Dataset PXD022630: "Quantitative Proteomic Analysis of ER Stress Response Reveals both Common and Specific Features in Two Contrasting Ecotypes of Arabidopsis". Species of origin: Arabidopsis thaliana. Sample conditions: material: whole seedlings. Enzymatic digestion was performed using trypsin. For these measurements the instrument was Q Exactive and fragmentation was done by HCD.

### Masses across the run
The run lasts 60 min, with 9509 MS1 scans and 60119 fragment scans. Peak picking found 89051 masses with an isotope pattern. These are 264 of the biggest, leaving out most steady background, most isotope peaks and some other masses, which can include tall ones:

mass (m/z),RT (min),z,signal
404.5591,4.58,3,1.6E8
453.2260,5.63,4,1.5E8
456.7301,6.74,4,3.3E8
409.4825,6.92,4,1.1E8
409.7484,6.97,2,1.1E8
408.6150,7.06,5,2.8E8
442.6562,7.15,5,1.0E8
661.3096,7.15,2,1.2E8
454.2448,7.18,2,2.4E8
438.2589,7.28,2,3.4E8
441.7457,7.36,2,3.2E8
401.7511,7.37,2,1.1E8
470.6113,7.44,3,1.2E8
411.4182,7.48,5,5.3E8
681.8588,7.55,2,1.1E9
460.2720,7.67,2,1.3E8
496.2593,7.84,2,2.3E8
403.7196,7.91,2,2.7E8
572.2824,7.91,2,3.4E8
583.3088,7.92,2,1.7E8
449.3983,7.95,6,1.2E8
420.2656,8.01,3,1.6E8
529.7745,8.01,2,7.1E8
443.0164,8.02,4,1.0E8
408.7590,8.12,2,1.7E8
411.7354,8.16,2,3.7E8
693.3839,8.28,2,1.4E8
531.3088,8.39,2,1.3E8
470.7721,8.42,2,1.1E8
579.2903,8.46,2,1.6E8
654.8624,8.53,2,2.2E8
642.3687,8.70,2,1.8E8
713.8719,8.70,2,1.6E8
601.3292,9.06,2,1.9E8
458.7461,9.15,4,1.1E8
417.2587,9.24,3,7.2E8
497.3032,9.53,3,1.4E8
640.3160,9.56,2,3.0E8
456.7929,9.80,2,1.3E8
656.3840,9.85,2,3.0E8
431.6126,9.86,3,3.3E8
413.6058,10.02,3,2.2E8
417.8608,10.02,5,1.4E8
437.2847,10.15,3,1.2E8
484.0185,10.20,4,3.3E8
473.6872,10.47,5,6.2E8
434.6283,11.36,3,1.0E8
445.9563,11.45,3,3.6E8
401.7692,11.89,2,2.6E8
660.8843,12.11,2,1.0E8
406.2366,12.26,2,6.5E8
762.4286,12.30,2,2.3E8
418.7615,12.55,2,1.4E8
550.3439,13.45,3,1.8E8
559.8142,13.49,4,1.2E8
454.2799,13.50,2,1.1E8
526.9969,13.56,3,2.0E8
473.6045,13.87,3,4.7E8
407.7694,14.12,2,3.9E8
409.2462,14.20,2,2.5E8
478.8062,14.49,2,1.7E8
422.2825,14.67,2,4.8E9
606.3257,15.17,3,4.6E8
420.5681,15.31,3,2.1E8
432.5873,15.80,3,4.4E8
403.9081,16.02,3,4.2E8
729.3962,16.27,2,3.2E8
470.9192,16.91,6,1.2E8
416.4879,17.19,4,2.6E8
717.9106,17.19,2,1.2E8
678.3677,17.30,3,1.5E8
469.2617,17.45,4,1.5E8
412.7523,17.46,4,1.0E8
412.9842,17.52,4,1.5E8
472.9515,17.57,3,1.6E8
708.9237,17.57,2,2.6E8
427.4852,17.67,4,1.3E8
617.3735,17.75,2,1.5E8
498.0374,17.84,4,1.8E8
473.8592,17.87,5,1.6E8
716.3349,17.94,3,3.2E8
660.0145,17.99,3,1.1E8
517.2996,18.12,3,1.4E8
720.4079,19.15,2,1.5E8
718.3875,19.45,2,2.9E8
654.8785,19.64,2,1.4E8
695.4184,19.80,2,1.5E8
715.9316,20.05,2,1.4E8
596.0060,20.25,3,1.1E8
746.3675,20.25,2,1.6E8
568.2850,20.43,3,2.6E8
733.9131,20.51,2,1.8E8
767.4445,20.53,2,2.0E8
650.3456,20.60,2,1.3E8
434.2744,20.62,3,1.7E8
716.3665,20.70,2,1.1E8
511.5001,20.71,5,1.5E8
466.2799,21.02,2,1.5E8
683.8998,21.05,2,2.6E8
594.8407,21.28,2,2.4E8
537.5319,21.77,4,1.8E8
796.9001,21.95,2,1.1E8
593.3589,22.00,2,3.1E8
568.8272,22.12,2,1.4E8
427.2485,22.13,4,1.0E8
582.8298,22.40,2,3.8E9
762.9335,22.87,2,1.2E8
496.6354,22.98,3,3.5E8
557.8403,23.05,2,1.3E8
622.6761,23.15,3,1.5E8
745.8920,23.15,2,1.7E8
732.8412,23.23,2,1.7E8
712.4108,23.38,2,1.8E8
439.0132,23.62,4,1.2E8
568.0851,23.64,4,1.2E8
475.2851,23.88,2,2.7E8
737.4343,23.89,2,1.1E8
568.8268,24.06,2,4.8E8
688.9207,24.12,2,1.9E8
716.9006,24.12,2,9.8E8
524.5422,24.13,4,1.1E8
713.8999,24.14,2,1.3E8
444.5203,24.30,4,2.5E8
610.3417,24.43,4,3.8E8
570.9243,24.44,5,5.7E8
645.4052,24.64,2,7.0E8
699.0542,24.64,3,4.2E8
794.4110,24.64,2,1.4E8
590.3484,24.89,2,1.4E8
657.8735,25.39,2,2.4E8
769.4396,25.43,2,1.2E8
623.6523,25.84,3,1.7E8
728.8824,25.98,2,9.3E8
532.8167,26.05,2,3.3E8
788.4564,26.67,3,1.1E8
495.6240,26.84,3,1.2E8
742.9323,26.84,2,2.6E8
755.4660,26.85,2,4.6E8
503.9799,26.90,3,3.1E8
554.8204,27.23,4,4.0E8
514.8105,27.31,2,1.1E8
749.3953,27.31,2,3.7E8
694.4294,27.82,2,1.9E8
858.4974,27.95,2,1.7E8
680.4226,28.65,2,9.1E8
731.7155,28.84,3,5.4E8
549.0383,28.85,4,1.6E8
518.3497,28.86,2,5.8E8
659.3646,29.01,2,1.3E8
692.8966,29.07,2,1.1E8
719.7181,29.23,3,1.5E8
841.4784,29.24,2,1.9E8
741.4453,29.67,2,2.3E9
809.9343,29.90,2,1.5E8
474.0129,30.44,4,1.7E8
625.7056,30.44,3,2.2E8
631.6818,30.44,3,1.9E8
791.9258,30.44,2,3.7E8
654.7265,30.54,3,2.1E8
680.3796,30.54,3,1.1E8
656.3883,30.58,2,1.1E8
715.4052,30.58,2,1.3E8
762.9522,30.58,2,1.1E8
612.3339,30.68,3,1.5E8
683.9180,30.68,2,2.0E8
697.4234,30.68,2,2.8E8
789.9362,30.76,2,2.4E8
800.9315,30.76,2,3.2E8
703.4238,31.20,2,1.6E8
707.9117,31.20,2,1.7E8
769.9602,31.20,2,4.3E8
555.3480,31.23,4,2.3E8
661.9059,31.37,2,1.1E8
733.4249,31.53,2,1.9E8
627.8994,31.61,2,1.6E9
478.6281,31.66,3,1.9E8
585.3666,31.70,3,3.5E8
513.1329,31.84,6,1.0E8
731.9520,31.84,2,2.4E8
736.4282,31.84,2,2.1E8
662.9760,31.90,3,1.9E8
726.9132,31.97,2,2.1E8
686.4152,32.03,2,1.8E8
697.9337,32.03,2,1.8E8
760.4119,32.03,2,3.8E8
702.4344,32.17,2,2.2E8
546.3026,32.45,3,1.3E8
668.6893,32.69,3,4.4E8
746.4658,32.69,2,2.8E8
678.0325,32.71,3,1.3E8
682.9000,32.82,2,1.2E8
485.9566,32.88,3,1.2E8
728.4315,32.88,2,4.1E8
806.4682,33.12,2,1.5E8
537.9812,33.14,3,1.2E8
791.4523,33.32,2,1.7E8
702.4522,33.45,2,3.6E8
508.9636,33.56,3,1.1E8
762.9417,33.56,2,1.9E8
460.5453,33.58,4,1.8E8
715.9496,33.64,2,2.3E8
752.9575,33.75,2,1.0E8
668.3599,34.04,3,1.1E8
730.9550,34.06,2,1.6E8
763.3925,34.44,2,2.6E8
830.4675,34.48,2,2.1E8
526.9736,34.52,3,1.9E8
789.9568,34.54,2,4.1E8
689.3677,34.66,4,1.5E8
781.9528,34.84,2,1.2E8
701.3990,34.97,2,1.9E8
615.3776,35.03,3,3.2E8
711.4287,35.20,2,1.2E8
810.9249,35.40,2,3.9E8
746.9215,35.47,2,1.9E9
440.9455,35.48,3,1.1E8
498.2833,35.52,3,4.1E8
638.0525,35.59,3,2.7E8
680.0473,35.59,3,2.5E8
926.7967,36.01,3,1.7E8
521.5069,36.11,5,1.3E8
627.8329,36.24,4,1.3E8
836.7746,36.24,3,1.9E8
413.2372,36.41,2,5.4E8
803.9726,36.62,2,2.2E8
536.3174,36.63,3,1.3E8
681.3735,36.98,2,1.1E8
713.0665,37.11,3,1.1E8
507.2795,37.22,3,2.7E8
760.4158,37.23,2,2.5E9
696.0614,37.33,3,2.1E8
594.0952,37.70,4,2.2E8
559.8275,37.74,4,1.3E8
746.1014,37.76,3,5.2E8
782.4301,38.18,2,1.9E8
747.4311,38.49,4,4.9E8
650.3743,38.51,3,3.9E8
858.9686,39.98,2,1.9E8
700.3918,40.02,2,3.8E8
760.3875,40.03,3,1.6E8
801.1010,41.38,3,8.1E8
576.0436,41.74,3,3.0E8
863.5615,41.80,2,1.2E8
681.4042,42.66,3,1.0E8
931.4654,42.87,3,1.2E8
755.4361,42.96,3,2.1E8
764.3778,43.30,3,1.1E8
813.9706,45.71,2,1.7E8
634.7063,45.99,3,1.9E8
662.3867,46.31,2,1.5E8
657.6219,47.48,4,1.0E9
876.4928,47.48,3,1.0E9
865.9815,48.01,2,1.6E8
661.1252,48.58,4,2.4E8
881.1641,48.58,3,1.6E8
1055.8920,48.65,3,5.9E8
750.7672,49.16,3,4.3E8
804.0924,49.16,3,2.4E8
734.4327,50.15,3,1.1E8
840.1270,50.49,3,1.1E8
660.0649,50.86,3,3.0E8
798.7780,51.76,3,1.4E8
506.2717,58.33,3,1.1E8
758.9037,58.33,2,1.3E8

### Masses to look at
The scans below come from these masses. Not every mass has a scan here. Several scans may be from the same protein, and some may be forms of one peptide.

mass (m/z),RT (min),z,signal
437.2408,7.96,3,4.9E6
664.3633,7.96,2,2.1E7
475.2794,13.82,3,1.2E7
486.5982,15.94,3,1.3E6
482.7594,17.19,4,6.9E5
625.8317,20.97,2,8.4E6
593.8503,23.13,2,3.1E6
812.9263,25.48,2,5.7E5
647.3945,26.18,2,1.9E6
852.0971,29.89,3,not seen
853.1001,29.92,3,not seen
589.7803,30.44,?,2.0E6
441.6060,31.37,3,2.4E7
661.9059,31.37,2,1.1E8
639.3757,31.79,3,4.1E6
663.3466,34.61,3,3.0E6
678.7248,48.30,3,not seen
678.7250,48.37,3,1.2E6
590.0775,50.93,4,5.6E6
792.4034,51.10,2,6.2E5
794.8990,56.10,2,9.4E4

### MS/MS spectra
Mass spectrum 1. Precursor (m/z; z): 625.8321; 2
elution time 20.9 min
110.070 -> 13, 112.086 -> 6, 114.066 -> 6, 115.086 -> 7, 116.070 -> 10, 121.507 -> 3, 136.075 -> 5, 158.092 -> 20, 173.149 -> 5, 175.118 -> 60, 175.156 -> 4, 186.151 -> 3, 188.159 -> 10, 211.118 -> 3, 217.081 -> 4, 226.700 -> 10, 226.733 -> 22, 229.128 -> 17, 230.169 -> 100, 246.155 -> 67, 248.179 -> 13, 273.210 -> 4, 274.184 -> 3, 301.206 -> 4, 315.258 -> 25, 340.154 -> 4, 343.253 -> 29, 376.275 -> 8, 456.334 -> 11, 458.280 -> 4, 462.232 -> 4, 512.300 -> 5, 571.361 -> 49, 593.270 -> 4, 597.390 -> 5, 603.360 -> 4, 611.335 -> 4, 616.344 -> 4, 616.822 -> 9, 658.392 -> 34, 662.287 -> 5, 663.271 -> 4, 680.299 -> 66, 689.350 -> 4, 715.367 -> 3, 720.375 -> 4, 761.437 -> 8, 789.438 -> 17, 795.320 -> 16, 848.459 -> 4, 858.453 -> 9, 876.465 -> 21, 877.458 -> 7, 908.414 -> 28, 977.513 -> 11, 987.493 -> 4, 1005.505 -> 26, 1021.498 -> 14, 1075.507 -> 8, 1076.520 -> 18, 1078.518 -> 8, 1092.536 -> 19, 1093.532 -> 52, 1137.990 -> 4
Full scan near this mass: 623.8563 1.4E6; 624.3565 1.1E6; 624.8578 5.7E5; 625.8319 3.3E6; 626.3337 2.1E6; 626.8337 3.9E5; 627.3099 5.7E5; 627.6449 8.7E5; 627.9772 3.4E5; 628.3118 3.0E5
Fragment assignments: 230.169 [tag ion] | 246.155 [y2] | 680.299 [y6] | 175.118 [y1] | 571.361 [b3] | 658.392 [b4] | 343.253 [b1] | 908.414 [y8] | 1005.505 [b7] | 315.258 [a1] | 876.465 [b6] | 158.092 [y1-NH3] | 789.438 [b5] | 229.128 [y2-NH3] | 795.320 [y7] | 977.513 [a7] | 456.334 [b2] | 858.453 [b6-H2O] | 616.822 [prec-H2O++] | 761.437 [a5] | 877.458 [b6 iso1] | 112.086 [R-NH3 immonium] | 662.287 [y6-H2O] | 593.270 [y5] | 848.459 [a6] | 663.271 [y6-NH3] | 217.081 [internal SE] | 462.232 [y4] | 987.493 [b7-H2O]
Proposed sequence: [TMT6plex]-LLDSMSEAR
Reliability: 99%
From: hypothetical protein (AT9943_LOCUS16149, A0A7G2EYX9)

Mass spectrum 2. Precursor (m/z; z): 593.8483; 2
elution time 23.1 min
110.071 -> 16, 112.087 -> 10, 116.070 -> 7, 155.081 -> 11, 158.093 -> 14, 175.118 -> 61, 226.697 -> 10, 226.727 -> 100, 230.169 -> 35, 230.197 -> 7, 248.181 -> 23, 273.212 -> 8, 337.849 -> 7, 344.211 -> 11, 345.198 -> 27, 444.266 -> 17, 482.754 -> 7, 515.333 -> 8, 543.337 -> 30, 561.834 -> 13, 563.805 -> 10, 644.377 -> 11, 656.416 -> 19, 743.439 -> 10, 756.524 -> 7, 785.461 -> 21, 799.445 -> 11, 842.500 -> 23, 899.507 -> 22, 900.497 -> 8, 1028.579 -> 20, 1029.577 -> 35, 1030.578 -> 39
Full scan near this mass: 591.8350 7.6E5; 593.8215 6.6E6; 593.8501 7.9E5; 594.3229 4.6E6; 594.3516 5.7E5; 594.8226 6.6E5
Fragment assignments: 175.118 [y1] | 230.169 [tag ion] | 543.337 [b3] | 345.198 [b1] | 842.500 [y7] | 899.507 [b6] | 785.461 [b5] | 656.416 [b4] | 444.266 [b2] | 158.093 [y1-NH3] | 644.377 [y5] | 112.087 [R-NH3 immonium] | 743.439 [y6] | 900.497 [b6 iso1] | 515.333 [a3]
Proposed sequence: [TMT6plex]-DVVLENLR
Reliability: 99%
From: hypothetical protein (AT9943_LOCUS16149, A0A7G2EYX9)

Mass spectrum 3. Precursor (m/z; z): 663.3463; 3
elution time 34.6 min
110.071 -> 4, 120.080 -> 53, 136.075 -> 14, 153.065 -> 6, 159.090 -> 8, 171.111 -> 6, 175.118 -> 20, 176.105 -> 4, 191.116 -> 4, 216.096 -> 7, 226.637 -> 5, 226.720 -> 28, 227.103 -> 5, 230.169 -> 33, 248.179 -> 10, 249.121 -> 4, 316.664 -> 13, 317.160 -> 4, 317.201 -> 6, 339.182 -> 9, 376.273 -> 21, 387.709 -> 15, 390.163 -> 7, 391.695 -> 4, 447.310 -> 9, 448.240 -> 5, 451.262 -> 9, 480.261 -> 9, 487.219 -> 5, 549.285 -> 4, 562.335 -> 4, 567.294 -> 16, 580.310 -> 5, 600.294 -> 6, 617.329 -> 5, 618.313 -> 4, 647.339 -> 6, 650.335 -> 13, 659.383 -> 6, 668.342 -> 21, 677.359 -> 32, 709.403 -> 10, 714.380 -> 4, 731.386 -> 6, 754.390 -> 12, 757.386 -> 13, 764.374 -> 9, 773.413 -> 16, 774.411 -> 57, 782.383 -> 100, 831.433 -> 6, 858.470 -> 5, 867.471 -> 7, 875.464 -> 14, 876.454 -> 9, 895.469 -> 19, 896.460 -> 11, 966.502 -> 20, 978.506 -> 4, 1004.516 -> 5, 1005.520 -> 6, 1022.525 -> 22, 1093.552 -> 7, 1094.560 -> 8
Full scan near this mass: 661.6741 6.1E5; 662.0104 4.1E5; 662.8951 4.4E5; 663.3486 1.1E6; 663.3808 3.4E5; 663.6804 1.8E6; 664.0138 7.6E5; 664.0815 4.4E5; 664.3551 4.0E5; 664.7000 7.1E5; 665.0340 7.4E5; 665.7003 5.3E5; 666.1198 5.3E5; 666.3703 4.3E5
Fragment assignments: 782.383 [b5] | 774.411 [y6] | 120.080 [F immonium] | 230.169 [tag ion] | 677.359 [y5] | 1022.525 [y8] | 668.342 [b4] | 175.118 [y1] | 966.502 [b7] | 895.469 [b6] | 567.294 [b3] | 387.709 [y6++] | 875.464 [y7] | 136.075 [Y immonium] | 650.335 [b4-H2O] | 757.386 [y6-NH3] | 754.390 [a5] | 896.460 [b6 iso1] | 339.182 [y5++] | 451.262 [y3] | 876.454 [y7 iso1] | 764.374 [b5-H2O] | 480.261 [b2] | 1094.560 [y9 iso1] | 390.163 [internal PEY] | 1093.552 [y9] | 867.471 [a6] | 216.096 [internal TN] | 317.201 [b1] | 600.294 [internal PPEYL] | 1005.520 [y8-H2O iso1] | 1004.516 [y8-H2O] | 227.103 [internal PE] | 580.310 [y4] | 487.219 [internal PPEY] | 549.285 [b3-H2O] | 249.121 [internal FT]
Proposed sequence: [TMT6plex]-SYSTNLAFTPPEYLR
Reliability: 99%
From: Serine/threonine-protein kinase BSK3 (BSK3, Q8W4L3) (or a close relative)

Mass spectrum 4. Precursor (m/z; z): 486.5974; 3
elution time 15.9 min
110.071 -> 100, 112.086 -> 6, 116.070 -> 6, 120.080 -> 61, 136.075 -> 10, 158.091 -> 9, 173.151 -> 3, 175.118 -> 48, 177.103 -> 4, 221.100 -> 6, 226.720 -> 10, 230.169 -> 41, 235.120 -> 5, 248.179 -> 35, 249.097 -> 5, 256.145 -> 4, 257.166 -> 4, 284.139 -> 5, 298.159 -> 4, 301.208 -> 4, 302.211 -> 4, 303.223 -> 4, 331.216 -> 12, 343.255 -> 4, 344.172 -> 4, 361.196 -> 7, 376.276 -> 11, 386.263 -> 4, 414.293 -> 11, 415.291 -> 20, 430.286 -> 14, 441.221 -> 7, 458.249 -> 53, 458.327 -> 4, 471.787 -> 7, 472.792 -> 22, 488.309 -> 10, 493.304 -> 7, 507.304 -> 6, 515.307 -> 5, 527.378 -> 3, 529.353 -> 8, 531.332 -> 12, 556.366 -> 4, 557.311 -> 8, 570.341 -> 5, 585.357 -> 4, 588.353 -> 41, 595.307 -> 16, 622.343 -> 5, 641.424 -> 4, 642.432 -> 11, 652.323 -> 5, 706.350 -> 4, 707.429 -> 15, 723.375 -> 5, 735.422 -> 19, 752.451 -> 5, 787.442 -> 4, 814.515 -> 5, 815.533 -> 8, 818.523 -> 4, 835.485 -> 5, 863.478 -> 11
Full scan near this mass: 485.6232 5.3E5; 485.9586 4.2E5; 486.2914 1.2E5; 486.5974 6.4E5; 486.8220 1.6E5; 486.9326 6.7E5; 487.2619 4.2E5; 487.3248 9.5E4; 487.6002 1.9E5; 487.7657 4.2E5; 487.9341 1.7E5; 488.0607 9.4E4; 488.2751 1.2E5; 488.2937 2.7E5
Fragment assignments: 110.071 [H immonium] | 120.080 [F immonium] | 458.249 [y3] | 175.118 [y1] | 588.353 [b4] | 230.169 [tag ion] | 735.422 [b5] | 595.307 [y4] | 707.429 [a5] | 430.286 [b2] | 331.216 [b1] | 531.332 [b3] | 863.478 [b6] | 158.091 [y1-NH3] | 361.196 [y2] | 441.221 [y3-NH3] | 112.086 [R-NH3 immonium] | 835.485 [a6] | 570.341 [b4-H2O] | 284.139 [internal PW] | 235.120 [internal HP] | 256.145 [internal PW-CO] | 303.223 [a1] | 344.172 [y2-NH3] | 298.159 [y4++]
Proposed sequence: [TMT6plex]-TVTGFQHPWR
Reliability: 99%
From: At4g22000 (At4g22000, O65448)

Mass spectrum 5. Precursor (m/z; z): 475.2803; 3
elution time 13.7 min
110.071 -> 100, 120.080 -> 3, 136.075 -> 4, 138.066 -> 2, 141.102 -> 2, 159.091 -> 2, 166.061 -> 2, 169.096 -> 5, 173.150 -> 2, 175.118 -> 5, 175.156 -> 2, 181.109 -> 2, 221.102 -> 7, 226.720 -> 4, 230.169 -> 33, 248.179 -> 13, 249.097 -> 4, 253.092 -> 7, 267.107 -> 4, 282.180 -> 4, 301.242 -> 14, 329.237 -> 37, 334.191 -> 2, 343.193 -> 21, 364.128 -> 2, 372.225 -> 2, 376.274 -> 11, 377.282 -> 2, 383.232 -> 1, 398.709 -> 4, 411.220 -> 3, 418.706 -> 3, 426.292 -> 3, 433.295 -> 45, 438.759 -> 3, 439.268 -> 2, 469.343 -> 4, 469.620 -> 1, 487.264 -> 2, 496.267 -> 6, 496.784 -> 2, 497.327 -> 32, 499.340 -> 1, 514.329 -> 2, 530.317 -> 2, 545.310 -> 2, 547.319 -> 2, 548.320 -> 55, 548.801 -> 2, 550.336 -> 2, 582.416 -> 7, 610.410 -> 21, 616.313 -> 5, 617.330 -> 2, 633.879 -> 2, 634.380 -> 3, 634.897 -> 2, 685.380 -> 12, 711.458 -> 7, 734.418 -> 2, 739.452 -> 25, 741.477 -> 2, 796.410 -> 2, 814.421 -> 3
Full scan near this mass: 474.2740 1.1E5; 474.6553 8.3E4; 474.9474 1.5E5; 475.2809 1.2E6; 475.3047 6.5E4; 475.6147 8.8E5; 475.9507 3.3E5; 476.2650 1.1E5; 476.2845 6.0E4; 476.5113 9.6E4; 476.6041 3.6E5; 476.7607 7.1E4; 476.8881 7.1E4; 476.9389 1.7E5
Fragment assignments: 110.071 [H immonium] | 548.320 [y3] | 433.295 [y2] | 329.237 [b1] | 230.169 [tag ion] | 497.327 [b3] | 739.452 [b5] | 610.410 [b4] | 343.193 [y4++] | 301.242 [a1] | 685.380 [y4] | 376.274 [y1] | 253.092 [internal HN[Deamidated]] | 582.416 [a4] | 711.458 [a5] | 496.267 [b7++] | 169.096 [internal PA] | 282.180 [internal PAL] | 249.097 [internal EH-H2O] | 267.107 [internal EH] | 398.709 [y5-H2O++] | 426.292 [b2] | 438.759 [b6++] | 814.421 [y5] | 411.220 [internal PALE] | 530.317 [y3-H2O] | 796.410 [y5-H2O] | 487.264 [b7-H2O++] | 377.282 [y1 iso1] | 141.102 [internal PA-CO] | 439.268 [b6++ iso1]
Proposed sequence: [TMT6plex]-VPALEHN[Deamidated]GK[TMT6plex]
Reliability: 99%
From: Glutathione S-transferase L3 (GSTL3, Q9LZ06) (or a close relative)

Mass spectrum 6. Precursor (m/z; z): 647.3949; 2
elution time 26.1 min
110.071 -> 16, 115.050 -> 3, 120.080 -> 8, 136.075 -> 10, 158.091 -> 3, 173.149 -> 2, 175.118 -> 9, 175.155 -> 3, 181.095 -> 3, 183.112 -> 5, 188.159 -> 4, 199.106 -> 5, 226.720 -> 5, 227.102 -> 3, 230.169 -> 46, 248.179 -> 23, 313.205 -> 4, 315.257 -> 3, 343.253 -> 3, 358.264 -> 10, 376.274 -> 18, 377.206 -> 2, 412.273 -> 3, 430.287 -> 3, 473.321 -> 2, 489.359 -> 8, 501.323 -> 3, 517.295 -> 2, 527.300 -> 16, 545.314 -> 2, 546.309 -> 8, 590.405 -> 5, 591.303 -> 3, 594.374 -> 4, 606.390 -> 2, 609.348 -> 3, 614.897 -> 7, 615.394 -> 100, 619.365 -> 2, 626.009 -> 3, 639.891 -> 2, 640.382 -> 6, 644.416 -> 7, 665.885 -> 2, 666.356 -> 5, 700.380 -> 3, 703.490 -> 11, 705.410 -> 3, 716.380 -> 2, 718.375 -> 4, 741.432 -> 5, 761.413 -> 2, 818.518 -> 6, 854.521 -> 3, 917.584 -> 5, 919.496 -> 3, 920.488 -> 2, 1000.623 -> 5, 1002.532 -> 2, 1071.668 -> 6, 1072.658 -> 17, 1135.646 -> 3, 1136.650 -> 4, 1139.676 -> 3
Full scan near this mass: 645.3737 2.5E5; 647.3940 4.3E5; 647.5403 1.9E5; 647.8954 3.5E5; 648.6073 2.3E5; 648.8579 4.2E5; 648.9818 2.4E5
Fragment assignments: 615.394 [prec-CH4SO++] | 230.169 [tag ion] | 376.274 [y1] | 527.300 [b3-CH4SO] | 703.490 [y4] | 358.264 [y1-H2O] | 489.359 [y2] | 818.518 [y5] | 640.382 [b4-CH4SO] | 917.584 [y6] | 741.432 [b5-CH4SO] | 590.405 [y3] | 854.521 [b6-CH4SO] | 591.303 [b3] | 412.273 [b2-CH4SO] | 377.206 [b1]
Proposed sequence: [TMT6plex]-M[Oxidation]VDLTLK[TMT6plex]
Reliability: 90%
From: Aspartate aminotransferase, mitochondrial (ASP1, P46643)

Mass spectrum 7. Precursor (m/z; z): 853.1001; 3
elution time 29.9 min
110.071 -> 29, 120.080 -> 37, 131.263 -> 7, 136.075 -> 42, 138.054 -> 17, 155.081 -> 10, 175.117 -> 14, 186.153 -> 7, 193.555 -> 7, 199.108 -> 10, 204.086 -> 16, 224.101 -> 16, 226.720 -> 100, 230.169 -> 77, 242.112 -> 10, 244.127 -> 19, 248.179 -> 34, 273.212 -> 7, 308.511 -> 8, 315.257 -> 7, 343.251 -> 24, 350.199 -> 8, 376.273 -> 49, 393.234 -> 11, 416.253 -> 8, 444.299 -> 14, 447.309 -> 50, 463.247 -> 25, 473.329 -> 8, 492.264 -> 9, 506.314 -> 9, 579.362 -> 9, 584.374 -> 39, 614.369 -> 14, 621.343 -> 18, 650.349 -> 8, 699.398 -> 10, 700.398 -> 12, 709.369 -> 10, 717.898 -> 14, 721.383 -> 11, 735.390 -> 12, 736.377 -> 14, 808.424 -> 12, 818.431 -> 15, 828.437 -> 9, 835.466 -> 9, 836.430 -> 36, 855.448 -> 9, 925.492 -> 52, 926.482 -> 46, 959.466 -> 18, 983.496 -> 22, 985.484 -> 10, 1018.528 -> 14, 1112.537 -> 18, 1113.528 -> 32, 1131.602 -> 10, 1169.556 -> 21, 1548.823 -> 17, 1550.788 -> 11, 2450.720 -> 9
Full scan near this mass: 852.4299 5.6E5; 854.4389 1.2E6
Fragment assignments: 230.169 [tag ion] | 925.492 [y6] | 447.309 [y2] | 376.273 [y1] | 926.482 [y6 iso1] | 136.075 [Y immonium] | 584.374 [y3] | 120.080 [F immonium] | 836.430 [b5] | 1113.528 [b7 iso1] | 110.071 [H immonium] | 463.247 [y6++] | 983.496 [b6] | 1169.556 [b8] | 621.343 [b3] | 1112.537 [b7] | 224.101 [internal GPS-H2O] | 818.431 [b5-H2O] | 735.390 [b4] | 808.424 [a5] | 700.398 [y4 iso1] | 393.234 [b1] | 155.081 [internal GP] | 699.398 [y4] | 242.112 [internal GPS] | 828.437 [y5] | 506.314 [b2] | 350.199 [y4++]
Proposed sequence: [TMT6plex]-YLDNTFEGPSLYPEDHAK[TMT6plex] isolated at M+3
Reliability: 99%
From: Glutathione S-transferase L3 (GSTL3, Q9LZ06)

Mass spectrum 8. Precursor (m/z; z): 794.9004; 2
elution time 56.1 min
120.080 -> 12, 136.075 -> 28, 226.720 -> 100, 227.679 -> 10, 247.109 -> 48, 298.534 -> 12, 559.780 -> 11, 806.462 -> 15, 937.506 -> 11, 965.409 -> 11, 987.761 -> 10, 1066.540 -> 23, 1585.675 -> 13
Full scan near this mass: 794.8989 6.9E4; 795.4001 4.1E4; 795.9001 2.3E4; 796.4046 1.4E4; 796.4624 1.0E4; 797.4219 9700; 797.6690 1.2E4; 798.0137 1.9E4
Fragment assignments: 247.109 [y2] | 136.075 [Y immonium] | 1066.540 [b8] | 806.462 [b6] | 120.080 [F immonium] | 937.506 [b7]
Proposed sequence: [TMT6plex]-LAGSTFMEYLPM
Reliability: 90%
From: Aspartate aminotransferase, mitochondrial (ASP1, P46643)

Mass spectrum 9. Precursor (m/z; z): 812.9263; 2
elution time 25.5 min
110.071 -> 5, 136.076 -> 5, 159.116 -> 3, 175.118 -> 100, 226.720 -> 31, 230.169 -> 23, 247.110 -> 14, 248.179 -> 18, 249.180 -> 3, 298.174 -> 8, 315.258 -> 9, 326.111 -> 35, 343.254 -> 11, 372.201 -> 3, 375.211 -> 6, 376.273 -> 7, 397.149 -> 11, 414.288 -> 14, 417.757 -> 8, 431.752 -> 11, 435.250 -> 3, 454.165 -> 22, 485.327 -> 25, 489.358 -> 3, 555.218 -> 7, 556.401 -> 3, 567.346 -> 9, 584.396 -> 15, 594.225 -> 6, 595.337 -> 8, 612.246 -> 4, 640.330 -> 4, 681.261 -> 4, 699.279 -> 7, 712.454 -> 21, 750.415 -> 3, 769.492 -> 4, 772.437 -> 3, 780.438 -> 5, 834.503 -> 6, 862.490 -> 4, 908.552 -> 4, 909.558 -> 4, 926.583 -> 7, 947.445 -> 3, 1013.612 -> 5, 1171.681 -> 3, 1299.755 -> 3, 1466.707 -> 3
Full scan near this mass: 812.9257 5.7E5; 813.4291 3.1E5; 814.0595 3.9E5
Fragment assignments: 175.118 [y1] | 326.111 [y2] | 485.327 [b3] | 230.169 [tag ion] | 454.165 [y4] | 712.454 [b5] | 584.396 [b4] | 414.288 [b2] | 397.149 [y3] | 343.254 [b1] | 315.258 [a1] | 699.279 [y7] | 555.218 [y5] | 926.583 [b7] | 594.225 [y6-H2O] | 1013.612 [b8] | 681.261 [y7-H2O] | 909.558 [b7-NH3] | 612.246 [y6] | 1171.681 [b10] | 556.401 [a4] | 1299.755 [b12]
Proposed sequence: [TMT6plex]-IAAVQTLSGTGAC[Trioxidation]R
Reliability: 90%
From: Aspartate aminotransferase, mitochondrial (ASP1, P46643)

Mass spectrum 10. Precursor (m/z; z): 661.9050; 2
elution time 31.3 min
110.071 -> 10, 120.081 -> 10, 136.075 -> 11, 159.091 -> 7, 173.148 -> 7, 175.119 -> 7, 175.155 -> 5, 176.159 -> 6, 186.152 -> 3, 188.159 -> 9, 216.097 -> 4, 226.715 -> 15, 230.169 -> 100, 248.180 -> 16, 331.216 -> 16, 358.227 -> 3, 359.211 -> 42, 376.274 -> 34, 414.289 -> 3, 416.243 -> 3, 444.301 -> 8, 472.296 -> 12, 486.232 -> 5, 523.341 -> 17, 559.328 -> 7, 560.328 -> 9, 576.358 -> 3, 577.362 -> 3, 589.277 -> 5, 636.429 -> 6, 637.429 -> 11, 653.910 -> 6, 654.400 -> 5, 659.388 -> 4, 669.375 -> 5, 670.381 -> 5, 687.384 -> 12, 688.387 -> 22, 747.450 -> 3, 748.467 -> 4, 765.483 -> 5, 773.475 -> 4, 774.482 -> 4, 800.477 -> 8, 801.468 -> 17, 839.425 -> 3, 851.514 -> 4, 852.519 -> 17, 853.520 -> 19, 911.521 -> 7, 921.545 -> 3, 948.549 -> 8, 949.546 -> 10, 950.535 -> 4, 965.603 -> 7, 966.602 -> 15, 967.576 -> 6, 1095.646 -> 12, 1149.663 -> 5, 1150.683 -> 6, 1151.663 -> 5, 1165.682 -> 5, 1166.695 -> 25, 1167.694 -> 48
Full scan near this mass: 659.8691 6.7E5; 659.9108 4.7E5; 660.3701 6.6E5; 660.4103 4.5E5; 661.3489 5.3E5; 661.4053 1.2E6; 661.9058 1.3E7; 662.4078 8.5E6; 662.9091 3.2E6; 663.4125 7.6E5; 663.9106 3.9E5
Fragment assignments: 230.169 [tag ion] | 359.211 [b1] | 376.274 [y1] | 523.341 [y2] | 331.216 [a1] | 687.384 [b4] | 472.296 [b2] | 120.081 [F immonium] | 800.477 [b5] | 444.301 [a2] | 559.328 [b3] | 636.429 [y3] | 669.375 [b4-H2O] | 851.514 [y5] | 659.388 [a4] | 747.450 [y4-NH3]
Proposed sequence: [TMT6plex]-EISQLFK[TMT6plex]
Reliability: 99%
From: Aspartate aminotransferase, mitochondrial (ASP1, P46643)

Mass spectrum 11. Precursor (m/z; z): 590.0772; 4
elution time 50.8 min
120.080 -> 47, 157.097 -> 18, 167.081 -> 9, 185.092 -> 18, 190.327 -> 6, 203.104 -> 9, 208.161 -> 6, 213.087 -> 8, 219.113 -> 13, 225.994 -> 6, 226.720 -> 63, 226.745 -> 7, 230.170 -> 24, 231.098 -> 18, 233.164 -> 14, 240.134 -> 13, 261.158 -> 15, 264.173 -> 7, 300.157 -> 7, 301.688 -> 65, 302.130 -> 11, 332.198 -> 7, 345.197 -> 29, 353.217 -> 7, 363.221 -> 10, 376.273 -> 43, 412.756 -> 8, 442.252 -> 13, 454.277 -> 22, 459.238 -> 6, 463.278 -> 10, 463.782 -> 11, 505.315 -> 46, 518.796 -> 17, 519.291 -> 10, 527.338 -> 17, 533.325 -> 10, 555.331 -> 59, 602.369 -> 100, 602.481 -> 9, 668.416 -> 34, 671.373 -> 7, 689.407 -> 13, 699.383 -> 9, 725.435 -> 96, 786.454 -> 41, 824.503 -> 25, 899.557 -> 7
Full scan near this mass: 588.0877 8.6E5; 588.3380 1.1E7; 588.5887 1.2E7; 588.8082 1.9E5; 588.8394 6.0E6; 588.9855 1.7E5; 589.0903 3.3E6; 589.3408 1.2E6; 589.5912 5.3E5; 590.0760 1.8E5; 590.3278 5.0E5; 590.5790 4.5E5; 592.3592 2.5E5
Fragment assignments: 602.369 [y3] | 725.435 [b5] | 301.688 [y3++] | 555.331 [b3] | 120.080 [F immonium] | 505.315 [y2] | 376.273 [y1] | 786.454 [y5] | 668.416 [b4] | 345.197 [b1] | 824.503 [b6] | 230.170 [tag ion] | 157.097 [internal GV] | 185.092 [internal PS] | 231.098 [internal TE] | 527.338 [a3] | 261.158 [internal FL] | 233.164 [internal FL-CO] | 689.407 [y4] | 442.252 [b2] | 219.113 [internal AF] | 302.130 [internal TEA] | 203.104 [internal TE-CO] | 167.081 [internal PS-H2O] | 213.087 [internal DP] | 332.198 [internal AFL] | 300.157 [internal LAD]
Proposed sequence: [TMT6plex]-DPILGVTEAFLADPSPEK[TMT6plex]
Reliability: 99%
From: Aspartate aminotransferase, mitochondrial (ASP1, P46643)

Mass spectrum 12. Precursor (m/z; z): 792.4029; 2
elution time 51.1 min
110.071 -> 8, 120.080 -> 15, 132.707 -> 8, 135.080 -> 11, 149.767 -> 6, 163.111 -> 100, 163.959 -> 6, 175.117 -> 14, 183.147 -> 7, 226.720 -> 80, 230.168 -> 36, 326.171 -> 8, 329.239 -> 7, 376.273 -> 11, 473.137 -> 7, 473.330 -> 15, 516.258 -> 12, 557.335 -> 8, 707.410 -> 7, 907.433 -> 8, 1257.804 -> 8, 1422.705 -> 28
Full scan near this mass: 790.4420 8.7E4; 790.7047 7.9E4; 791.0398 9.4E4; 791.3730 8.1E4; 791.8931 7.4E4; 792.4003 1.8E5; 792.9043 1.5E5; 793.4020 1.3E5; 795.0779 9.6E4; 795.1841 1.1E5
Fragment assignments: nothing assigned
Proposed sequence: not identified

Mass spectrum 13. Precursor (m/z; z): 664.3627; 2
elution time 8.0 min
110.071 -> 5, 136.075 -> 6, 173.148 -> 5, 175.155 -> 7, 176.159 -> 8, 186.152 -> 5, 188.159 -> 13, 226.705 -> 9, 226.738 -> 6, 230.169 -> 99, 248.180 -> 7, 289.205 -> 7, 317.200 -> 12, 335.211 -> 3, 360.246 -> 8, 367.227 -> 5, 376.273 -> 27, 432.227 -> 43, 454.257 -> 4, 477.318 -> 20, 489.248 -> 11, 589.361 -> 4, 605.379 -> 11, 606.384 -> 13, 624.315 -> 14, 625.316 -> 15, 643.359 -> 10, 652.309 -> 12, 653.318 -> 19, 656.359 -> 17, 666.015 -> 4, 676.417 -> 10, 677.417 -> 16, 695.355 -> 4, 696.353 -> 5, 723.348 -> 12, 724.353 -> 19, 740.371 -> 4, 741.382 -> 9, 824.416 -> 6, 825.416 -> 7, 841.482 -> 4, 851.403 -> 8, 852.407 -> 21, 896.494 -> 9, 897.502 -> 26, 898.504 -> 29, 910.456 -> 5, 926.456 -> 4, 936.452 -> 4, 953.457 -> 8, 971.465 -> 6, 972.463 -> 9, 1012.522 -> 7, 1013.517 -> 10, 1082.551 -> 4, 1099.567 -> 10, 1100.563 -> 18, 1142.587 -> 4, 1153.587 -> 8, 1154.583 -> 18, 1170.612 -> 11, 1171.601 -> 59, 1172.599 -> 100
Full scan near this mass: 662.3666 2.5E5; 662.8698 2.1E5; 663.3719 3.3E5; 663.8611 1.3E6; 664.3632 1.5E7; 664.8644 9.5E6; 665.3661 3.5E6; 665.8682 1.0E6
Fragment assignments: 230.169 [tag ion] | 432.227 [b2] | 376.273 [y1] | 477.318 [y2] | 624.315 [a4] | 652.309 [b4] | 317.200 [b1] | 723.348 [b5] | 489.248 [b3] | 605.379 [y3] | 676.417 [y4] | 896.494 [y6] | 851.403 [b6] | 289.205 [a1] | 136.075 [Y immonium] | 695.355 [a5]
Proposed sequence: [TMT6plex]-SDGYAQTK[TMT6plex]
Reliability: 99%
From: Glutathione S-transferase L3 (GSTL3, Q9LZ06)

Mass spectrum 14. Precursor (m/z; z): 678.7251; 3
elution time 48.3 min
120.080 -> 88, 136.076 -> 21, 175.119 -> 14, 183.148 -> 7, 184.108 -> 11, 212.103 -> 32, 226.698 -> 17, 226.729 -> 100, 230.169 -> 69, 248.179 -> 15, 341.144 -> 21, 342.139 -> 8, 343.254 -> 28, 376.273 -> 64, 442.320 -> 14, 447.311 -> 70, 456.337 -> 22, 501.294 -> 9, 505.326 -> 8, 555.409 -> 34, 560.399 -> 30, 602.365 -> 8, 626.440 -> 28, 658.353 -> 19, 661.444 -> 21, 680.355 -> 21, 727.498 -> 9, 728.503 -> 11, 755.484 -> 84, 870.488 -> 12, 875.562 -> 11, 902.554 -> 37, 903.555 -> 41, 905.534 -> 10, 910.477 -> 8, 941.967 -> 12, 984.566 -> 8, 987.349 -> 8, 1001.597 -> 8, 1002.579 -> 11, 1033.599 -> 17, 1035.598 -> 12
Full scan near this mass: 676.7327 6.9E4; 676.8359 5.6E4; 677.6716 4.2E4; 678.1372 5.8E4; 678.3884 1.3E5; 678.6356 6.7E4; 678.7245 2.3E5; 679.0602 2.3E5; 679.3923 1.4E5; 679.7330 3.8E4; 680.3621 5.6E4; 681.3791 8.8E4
Fragment assignments: 120.080 [F immonium] | 755.484 [b5] | 447.311 [y2] | 230.169 [tag ion] | 376.273 [y1] | 903.555 [b6 iso1] | 902.554 [b6] | 555.409 [b3] | 212.103 [internal PN] | 560.399 [y3] | 343.254 [b1] | 626.440 [b4] | 456.337 [b2] | 661.444 [y4] | 341.144 [internal PNE] | 1033.599 [b7] | 184.108 [internal PN-CO] | 727.498 [a5] | 501.294 [y7++] | 1001.597 [y7] | 984.566 [y7-NH3]
Proposed sequence: [TMT6plex]-LLVAEFMPNETLAK[TMT6plex]
Reliability: 99%
From: Serine/threonine-protein kinase BSK3 (BSK3, Q8W4L3) (or a close relative)

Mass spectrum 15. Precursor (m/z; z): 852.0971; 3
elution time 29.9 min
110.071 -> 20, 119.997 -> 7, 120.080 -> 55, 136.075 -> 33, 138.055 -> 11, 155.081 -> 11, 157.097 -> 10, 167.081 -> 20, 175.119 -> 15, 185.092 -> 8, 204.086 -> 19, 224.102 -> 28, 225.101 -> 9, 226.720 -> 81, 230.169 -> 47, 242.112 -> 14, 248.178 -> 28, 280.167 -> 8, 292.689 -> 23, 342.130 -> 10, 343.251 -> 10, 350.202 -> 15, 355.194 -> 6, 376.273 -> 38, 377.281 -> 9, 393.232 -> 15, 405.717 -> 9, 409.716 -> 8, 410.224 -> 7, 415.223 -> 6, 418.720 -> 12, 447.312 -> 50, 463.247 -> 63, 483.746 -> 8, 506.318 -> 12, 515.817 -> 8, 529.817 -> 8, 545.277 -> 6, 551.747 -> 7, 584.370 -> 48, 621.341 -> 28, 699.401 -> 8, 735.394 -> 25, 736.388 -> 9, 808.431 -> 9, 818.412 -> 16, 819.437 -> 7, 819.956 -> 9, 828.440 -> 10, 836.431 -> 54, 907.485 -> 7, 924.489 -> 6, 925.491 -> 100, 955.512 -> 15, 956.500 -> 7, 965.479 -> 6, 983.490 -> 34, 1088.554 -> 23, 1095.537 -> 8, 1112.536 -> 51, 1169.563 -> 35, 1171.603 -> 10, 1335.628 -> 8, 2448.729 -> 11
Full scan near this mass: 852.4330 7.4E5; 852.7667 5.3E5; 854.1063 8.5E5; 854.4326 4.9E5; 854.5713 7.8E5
Fragment assignments: 925.491 [y6] | 463.247 [y6++] | 120.080 [F immonium] | 836.431 [b5] | 1112.536 [b7] | 447.312 [y2] | 584.370 [y3] | 230.169 [tag ion] | 376.273 [y1] | 1169.563 [b8] | 983.490 [b6] | 136.075 [Y immonium] | 224.102 [internal GPS-H2O] | 621.341 [b3] | 735.394 [b4] | 1088.554 [y7] | 292.689 [y3++] | 110.071 [H immonium] | 167.081 [internal PS-H2O] | 818.412 [b5-H2O] | 955.512 [a6] | 393.232 [b1] | 350.202 [y4++] | 242.112 [internal GPS] | 506.318 [b2] | 155.081 [internal GP] | 157.097 [internal PS-CO] | 828.440 [y5] | 342.130 [internal PED] | 377.281 [y1 iso1] | 736.388 [b4 iso1] | 405.717 [y5-H2O++] | 225.101 [internal GPS-H2O iso1] | 808.431 [a5] | 1335.628 [b10-H2O] | 699.401 [y4] | 185.092 [internal PS] | 907.485 [y6-H2O] | 956.500 [a6 iso1] | 965.479 [b6-H2O] | 355.194 [internal GPSL]
Proposed sequence: [TMT6plex]-YLDNTFEGPSLYPEDHAK[TMT6plex]
Reliability: 99%
From: Glutathione S-transferase L3 (GSTL3, Q9LZ06)

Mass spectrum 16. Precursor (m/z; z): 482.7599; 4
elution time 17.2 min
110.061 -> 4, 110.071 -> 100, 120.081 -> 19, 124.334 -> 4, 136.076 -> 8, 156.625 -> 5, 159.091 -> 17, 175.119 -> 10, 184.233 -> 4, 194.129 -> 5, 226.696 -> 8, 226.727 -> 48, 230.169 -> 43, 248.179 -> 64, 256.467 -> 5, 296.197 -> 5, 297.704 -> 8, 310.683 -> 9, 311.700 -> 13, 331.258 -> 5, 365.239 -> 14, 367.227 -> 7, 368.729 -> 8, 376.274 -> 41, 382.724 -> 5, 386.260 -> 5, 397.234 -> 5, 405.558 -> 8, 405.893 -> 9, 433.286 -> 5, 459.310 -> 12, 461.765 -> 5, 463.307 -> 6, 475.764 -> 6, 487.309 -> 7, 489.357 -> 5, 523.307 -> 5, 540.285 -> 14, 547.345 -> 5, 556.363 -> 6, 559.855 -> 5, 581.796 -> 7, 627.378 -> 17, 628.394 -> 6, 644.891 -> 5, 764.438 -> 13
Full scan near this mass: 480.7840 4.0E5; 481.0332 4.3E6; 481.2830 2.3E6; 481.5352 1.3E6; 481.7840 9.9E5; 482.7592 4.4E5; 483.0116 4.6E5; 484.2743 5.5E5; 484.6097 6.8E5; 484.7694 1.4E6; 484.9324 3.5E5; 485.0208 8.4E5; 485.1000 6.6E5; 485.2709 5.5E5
Fragment assignments: 110.071 [H immonium] | 230.169 [tag ion] | 376.274 [y1] | 120.081 [F immonium] | 159.091 [W immonium] | 627.378 [b3] | 540.285 [b6++] | 764.438 [b4] | 459.310 [y2-CH4SO] | 310.683 [y3++] | 367.227 [b1] | 581.796 [b7-H2O++] | 475.764 [b5++] | 556.363 [y3-CH4SO] | 523.307 [y2] | 382.724 [b4++]
Proposed sequence: [TMT6plex]-HLFHWETQPM[Oxidation]K[TMT6plex]
Reliability: 99%
From: Serine/threonine-protein kinase BSK3 (BSK3, Q8W4L3)

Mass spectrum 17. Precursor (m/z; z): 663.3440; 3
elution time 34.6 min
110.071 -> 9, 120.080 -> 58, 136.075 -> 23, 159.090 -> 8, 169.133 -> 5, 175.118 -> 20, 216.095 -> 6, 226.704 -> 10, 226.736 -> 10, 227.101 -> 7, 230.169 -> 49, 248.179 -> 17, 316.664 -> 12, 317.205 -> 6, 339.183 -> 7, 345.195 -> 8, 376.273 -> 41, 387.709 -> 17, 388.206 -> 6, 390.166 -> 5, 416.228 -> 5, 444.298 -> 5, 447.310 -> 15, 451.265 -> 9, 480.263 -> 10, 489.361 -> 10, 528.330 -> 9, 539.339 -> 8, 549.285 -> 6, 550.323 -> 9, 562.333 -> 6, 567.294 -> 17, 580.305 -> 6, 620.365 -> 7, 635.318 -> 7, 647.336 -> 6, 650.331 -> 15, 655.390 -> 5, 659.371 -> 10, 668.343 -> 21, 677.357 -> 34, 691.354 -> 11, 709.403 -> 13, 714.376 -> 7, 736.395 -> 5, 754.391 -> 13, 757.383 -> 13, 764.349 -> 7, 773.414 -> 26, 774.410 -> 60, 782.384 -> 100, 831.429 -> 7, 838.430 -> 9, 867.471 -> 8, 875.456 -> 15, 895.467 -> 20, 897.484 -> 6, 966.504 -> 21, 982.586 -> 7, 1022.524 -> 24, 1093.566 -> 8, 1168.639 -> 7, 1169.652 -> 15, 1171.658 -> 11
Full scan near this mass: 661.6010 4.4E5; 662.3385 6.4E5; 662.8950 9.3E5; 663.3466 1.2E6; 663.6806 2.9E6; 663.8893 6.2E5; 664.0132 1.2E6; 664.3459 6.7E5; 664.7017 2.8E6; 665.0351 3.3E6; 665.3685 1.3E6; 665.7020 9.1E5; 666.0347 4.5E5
Same precursor as scan 3 and at about the same time. The peaks in common include that scan's y4, y5, y5++, y6, y6++, y7, y8 and y9.
Fragment assignments: 782.384 [b5] | 774.410 [y6] | 120.080 [F immonium] | 230.169 [tag ion] | 677.357 [y5] | 1022.524 [y8] | 136.075 [Y immonium] | 668.343 [b4] | 966.504 [b7] | 895.467 [b6] | 175.118 [y1] | 567.294 [b3] | 387.709 [y6++] | 650.331 [b4-H2O] | 875.456 [y7] | 757.383 [y6-NH3] | 754.391 [a5] | 480.263 [b2] | 451.265 [y3] | 1093.566 [y9] | 867.471 [a6] | 339.183 [y5++] | 227.101 [internal PE] | 388.206 [y6++ iso1] | 549.285 [b3-H2O] | 216.095 [internal TN] | 580.305 [y4] | 390.166 [internal PEY]
Proposed sequence: [TMT6plex]-SYSTNLAFTPPEYLR
Reliability: 99%
From: Serine/threonine-protein kinase BSK3 (BSK3, Q8W4L3) (or a close relative)

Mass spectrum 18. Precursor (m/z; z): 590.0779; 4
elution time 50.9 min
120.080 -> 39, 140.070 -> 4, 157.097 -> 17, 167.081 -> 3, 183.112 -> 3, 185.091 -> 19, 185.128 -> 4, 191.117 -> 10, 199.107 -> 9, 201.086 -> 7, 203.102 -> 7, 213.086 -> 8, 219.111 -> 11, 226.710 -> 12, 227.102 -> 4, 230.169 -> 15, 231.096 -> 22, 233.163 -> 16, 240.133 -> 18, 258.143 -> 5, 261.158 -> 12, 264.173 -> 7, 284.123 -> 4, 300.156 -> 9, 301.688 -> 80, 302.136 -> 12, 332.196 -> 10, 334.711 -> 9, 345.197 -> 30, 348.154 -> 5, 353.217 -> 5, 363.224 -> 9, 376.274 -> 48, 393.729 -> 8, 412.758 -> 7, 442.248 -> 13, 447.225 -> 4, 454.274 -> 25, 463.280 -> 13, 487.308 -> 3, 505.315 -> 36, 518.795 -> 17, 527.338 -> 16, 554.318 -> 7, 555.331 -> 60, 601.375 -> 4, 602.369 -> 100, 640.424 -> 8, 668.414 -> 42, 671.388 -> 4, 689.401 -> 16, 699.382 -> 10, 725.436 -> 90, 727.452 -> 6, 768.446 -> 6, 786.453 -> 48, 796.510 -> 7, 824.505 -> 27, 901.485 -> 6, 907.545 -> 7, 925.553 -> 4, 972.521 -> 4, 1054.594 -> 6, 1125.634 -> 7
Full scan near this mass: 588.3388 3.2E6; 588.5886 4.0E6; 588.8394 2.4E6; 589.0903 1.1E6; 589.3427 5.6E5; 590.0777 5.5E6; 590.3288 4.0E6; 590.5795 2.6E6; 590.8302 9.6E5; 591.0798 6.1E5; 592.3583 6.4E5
The same precursor as scan 11 and at about the same time. Shared peaks include that scan's b5, b6, y1, y2, y3, y3++, y4 and y5.
Fragment assignments: 602.369 [y3] | 725.436 [b5] | 301.688 [y3++] | 555.331 [b3] | 786.453 [y5] | 376.274 [y1] | 668.414 [b4] | 120.080 [F immonium] | 505.315 [y2] | 345.197 [b1] | 824.505 [b6] | 231.096 [internal TE] | 185.091 [internal PS] | 240.133 [internal GVT-H2O] | 157.097 [internal GV] | 527.338 [a3] | 689.401 [y4] | 233.163 [internal FL-CO] | 230.169 [tag ion] | 442.248 [b2] | 302.136 [internal TEA] | 261.158 [internal FL] | 219.111 [internal AF] | 191.117 [internal AF-CO] | 332.196 [internal AFL] | 300.156 [internal LAD] | 199.107 [internal PE-CO] | 213.086 [internal DP] | 640.424 [a4] | 393.729 [y5++] | 796.510 [a6] | 203.102 [internal TE-CO] | 1125.634 [b9] | 907.545 [b7-H2O] | 201.086 [internal EA] | 1054.594 [b8] | 901.485 [y6] | 768.446 [y5-H2O] | 258.143 [internal GVT] | 348.154 [internal EAF] | 185.128 [internal LA] | 227.102 [internal PE] | 925.553 [b7] | 972.521 [y7] | 447.225 [internal FLAD] | 671.388 [y4-H2O] | 284.123 [internal ADP] | 487.308 [y2-H2O] | 167.081 [internal PS-H2O]
Proposed sequence: [TMT6plex]-DPILGVTEAFLADPSPEK[TMT6plex]
Reliability: 99%
From: Aspartate aminotransferase, mitochondrial (ASP1, P46643)

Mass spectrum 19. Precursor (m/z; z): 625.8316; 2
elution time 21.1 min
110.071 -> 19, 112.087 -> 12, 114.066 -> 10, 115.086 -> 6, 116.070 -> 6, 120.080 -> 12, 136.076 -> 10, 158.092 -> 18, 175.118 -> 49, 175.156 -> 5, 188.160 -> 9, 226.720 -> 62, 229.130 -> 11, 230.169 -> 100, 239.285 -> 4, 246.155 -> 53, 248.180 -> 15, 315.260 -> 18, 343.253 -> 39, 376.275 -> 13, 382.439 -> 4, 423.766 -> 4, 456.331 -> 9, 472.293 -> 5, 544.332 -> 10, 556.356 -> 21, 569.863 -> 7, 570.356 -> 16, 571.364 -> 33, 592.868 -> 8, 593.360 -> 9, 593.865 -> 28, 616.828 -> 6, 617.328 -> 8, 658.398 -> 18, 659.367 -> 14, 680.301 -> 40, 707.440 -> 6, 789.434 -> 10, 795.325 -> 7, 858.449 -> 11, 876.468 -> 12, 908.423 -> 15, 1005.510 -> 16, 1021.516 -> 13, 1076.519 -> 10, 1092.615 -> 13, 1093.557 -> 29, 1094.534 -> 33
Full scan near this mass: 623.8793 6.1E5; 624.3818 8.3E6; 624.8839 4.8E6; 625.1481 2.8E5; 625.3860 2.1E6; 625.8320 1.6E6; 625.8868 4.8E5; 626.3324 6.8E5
Same precursor as scan 1 and at about the same time. Recurring here: scan 1's b4, b5, b6, b7, y1, y2, y6 and y7.
Fragment assignments: 230.169 [tag ion] | 246.155 [y2] | 175.118 [y1] | 680.301 [y6] | 343.253 [b1] | 571.364 [b3] | 158.092 [y1-NH3] | 315.260 [a1] | 658.398 [b4] | 1005.510 [b7] | 112.087 [R-NH3 immonium] | 876.468 [b6] | 858.449 [b6-H2O] | 229.130 [y2-NH3] | 789.434 [b5] | 456.331 [b2] | 617.328 [prec-H2O++ iso1] | 795.325 [y7] | 616.828 [prec-H2O++]
Proposed sequence: [TMT6plex]-LLDSMSEAR
Reliability: 99%
From: hypothetical protein (AT9943_LOCUS16149, A0A7G2EYX9)

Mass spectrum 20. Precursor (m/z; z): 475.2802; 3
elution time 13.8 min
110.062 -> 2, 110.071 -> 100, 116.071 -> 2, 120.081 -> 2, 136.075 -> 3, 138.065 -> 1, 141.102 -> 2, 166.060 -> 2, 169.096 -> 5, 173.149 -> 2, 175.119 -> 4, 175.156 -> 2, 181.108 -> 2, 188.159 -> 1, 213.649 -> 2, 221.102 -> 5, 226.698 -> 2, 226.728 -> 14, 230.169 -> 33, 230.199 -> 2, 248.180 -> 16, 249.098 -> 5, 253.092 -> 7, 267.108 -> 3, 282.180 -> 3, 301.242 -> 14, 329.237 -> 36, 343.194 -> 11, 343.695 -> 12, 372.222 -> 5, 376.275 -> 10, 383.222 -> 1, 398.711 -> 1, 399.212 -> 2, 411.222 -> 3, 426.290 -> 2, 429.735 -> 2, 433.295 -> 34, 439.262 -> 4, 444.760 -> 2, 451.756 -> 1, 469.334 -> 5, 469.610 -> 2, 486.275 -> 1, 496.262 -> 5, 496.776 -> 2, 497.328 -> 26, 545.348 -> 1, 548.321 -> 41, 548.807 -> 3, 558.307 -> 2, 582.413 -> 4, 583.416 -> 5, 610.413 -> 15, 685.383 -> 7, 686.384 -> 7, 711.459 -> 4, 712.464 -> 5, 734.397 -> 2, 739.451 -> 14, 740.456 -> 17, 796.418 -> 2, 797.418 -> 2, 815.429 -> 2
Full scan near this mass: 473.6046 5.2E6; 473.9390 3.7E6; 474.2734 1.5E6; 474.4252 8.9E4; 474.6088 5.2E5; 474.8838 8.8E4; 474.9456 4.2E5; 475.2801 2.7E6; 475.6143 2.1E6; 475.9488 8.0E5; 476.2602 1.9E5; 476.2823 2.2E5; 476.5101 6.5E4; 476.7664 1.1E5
Same precursor as scan 5 and at about the same time. The peaks in common include that scan's b3, b4, b5, y1, y2, y3, y4 and y4++.
Fragment assignments: 110.071 [H immonium] | 548.321 [y3] | 329.237 [b1] | 433.295 [y2] | 230.169 [tag ion] | 497.328 [b3] | 610.413 [b4] | 739.451 [b5] | 301.242 [a1] | 343.194 [y4++] | 376.275 [y1] | 253.092 [internal HN[Deamidated]] | 685.383 [y4] | 169.096 [internal PA] | 469.334 [a3] | 249.098 [internal EH-H2O] | 582.413 [a4] | 711.459 [a5] | 282.180 [internal PAL] | 267.108 [internal EH] | 411.222 [internal PALE] | 426.290 [b2] | 141.102 [internal PA-CO] | 469.610 [prec-NH3+++] | 796.418 [y5-H2O] | 398.711 [y5-H2O++]
Proposed sequence: [TMT6plex]-VPALEHN[Deamidated]GK[TMT6plex]
Reliability: 98%
From: Glutathione S-transferase L3 (GSTL3, Q9LZ06) (or a close relative)

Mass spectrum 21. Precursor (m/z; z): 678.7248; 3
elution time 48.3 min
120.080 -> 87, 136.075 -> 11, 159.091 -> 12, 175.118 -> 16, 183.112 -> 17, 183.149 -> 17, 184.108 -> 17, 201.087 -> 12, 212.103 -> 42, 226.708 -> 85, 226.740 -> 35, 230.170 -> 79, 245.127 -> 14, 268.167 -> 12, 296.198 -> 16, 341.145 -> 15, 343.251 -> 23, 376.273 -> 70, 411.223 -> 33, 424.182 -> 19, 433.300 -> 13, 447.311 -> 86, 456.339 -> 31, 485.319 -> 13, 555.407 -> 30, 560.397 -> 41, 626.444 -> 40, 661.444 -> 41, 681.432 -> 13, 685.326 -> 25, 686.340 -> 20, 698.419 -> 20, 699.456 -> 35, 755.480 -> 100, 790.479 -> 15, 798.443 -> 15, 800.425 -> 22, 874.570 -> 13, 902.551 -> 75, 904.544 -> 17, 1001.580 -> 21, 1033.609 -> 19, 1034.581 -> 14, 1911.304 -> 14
The same precursor as scan 14 and at about the same time. The peaks in common include scan 14's b5, b6, b7, y1, y2, y3, y4 and y7.
Fragment assignments: 755.480 [b5] | 120.080 [F immonium] | 447.311 [y2] | 230.170 [tag ion] | 902.551 [b6] | 376.273 [y1] | 212.103 [internal PN] | 560.397 [y3] | 661.444 [y4] | 626.444 [b4] | 456.339 [b2] | 555.407 [b3] | 343.251 [b1] | 1001.580 [y7] | 1033.609 [b7] | 184.108 [internal PN-CO] | 904.544 [y6] | 341.145 [internal PNE] | 790.479 [y5] | 874.570 [a6] | 201.087 [internal AE]
Proposed sequence: [TMT6plex]-LLVAEFMPNETLAK[TMT6plex]
Reliability: 99%
From: Serine/threonine-protein kinase BSK3 (BSK3, Q8W4L3) (or a close relative)

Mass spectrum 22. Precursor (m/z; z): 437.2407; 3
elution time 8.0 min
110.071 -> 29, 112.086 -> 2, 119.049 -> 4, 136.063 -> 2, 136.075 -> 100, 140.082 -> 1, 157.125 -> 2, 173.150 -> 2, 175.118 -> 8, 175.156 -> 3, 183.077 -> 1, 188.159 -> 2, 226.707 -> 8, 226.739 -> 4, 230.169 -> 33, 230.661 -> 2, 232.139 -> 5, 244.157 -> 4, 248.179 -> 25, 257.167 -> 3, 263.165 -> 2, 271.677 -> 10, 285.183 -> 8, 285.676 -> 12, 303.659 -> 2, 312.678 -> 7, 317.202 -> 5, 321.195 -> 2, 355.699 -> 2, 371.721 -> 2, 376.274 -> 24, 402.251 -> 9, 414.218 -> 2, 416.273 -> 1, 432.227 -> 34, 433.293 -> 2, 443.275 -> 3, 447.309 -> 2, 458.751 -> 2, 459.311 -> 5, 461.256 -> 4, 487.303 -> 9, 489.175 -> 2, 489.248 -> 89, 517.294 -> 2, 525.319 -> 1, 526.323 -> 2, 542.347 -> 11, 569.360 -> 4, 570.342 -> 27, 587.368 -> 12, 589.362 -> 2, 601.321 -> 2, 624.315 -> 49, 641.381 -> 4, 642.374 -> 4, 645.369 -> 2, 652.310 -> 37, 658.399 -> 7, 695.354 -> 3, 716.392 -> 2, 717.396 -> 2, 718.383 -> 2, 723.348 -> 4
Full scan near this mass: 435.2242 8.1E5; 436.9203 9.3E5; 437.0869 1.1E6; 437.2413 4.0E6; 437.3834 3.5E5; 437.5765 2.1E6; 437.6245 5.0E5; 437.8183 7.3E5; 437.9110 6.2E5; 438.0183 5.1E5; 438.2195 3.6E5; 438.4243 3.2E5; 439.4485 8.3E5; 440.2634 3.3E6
Compared with scan 13, the neutral mass is about 18.01 Da lighter. Shared peaks include that scan's b1, b2, b3, b4, b5 and y1. Shifted by that mass: scan 13's y2 to 459.311, y3 to 587.368, y4 to 658.399.
Fragment assignments: 136.075 [Y immonium] | 489.248 [b3] | 624.315 [a4] | 652.310 [b4] | 432.227 [b2] | 230.169 [tag ion] | 570.342 [y3-NH3] | 376.274 [y1] | 587.368 [y3] | 285.676 [y3-NH3++] | 285.183 [y3-H2O++] | 658.399 [y4] | 317.202 [b1] | 459.311 [y2] | 569.360 [y3-H2O] | 461.256 [a3] | 641.381 [y4-NH3] | 723.348 [b5] | 695.354 [a5] | 414.218 [b2-H2O] | 321.195 [y4-NH3++]
Proposed sequence: [TMT6plex]-SDGYAQT[Dehydrated]K[TMT6plex]
Reliability: 90%
From: Glutathione S-transferase L3 (GSTL3, Q9LZ06)

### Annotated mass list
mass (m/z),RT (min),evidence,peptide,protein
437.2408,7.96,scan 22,[TMT6plex]-SDGYAQT[Dehydrated]K[TMT6plex],GSTL3
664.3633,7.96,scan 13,[TMT6plex]-SDGYAQTK[TMT6plex],GSTL3
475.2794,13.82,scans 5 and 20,[TMT6plex]-VPALEHN[Deamidated]GK[TMT6plex],GSTL3 (or a close relative)
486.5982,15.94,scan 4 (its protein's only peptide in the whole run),[TMT6plex]-TVTGFQHPWR,At4g22000 (O65448) (rests on one peptide)
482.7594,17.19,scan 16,[TMT6plex]-HLFHWETQPM[Oxidation]K[TMT6plex],BSK3
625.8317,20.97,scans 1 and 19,[TMT6plex]-LLDSMSEAR,hypothetical protein (A0A7G2EYX9)
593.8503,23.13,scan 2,[TMT6plex]-DVVLENLR,hypothetical protein (A0A7G2EYX9)
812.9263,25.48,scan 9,[TMT6plex]-IAAVQTLSGTGAC[Trioxidation]R,ASP1
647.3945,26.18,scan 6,[TMT6plex]-M[Oxidation]VDLTLK[TMT6plex],ASP1
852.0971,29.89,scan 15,[TMT6plex]-YLDNTFEGPSLYPEDHAK[TMT6plex],GSTL3
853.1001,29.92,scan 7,[TMT6plex]-YLDNTFEGPSLYPEDHAK[TMT6plex] isolated at M+3,GSTL3
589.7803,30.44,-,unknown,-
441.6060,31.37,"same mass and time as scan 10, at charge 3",[TMT6plex]-EISQLFK[TMT6plex],ASP1
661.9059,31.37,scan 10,[TMT6plex]-EISQLFK[TMT6plex],ASP1
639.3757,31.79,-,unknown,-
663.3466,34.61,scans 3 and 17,[TMT6plex]-SYSTNLAFTPPEYLR,BSK3 (or a close relative)
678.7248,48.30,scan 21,[TMT6plex]-LLVAEFMPNETLAK[TMT6plex],BSK3 (or a close relative)
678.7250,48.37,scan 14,[TMT6plex]-LLVAEFMPNETLAK[TMT6plex],BSK3 (or a close relative)
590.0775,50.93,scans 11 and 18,[TMT6plex]-DPILGVTEAFLADPSPEK[TMT6plex],ASP1
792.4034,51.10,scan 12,unknown,-
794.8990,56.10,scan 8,[TMT6plex]-LAGSTFMEYLPM,ASP1

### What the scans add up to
- Scans 1, 2 and 19: 2 peptides of hypothetical protein (AT9943_LOCUS16149, A0A7G2EYX9). These scans cover residues 276-283 and 1056-1064 of its 1097 residues.
- Scans 3, 14, 16, 17 and 21: 3 peptides of Serine/threonine-protein kinase BSK3 (BSK3, Q8W4L3). These scans cover residues 128-152 and 210-224 of its 489 residues. 2 of the peptides could also come from a close relative.
- Scans 5, 7, 13, 15, 20 and 22: 3 peptides of Glutathione S-transferase L3 (GSTL3, Q9LZ06). These scans cover residues 80-88, 99-116 and 213-220 of its 235 residues. 1 of the peptides could also come from a close relative.
- Scans 6, 8, 9, 10, 11 and 18: 5 peptides of Aspartate aminotransferase, mitochondrial (ASP1, P46643). These scans cover residues 42-59, 87-98, 104-110, 125-138 and 226-232 of its 430 residues.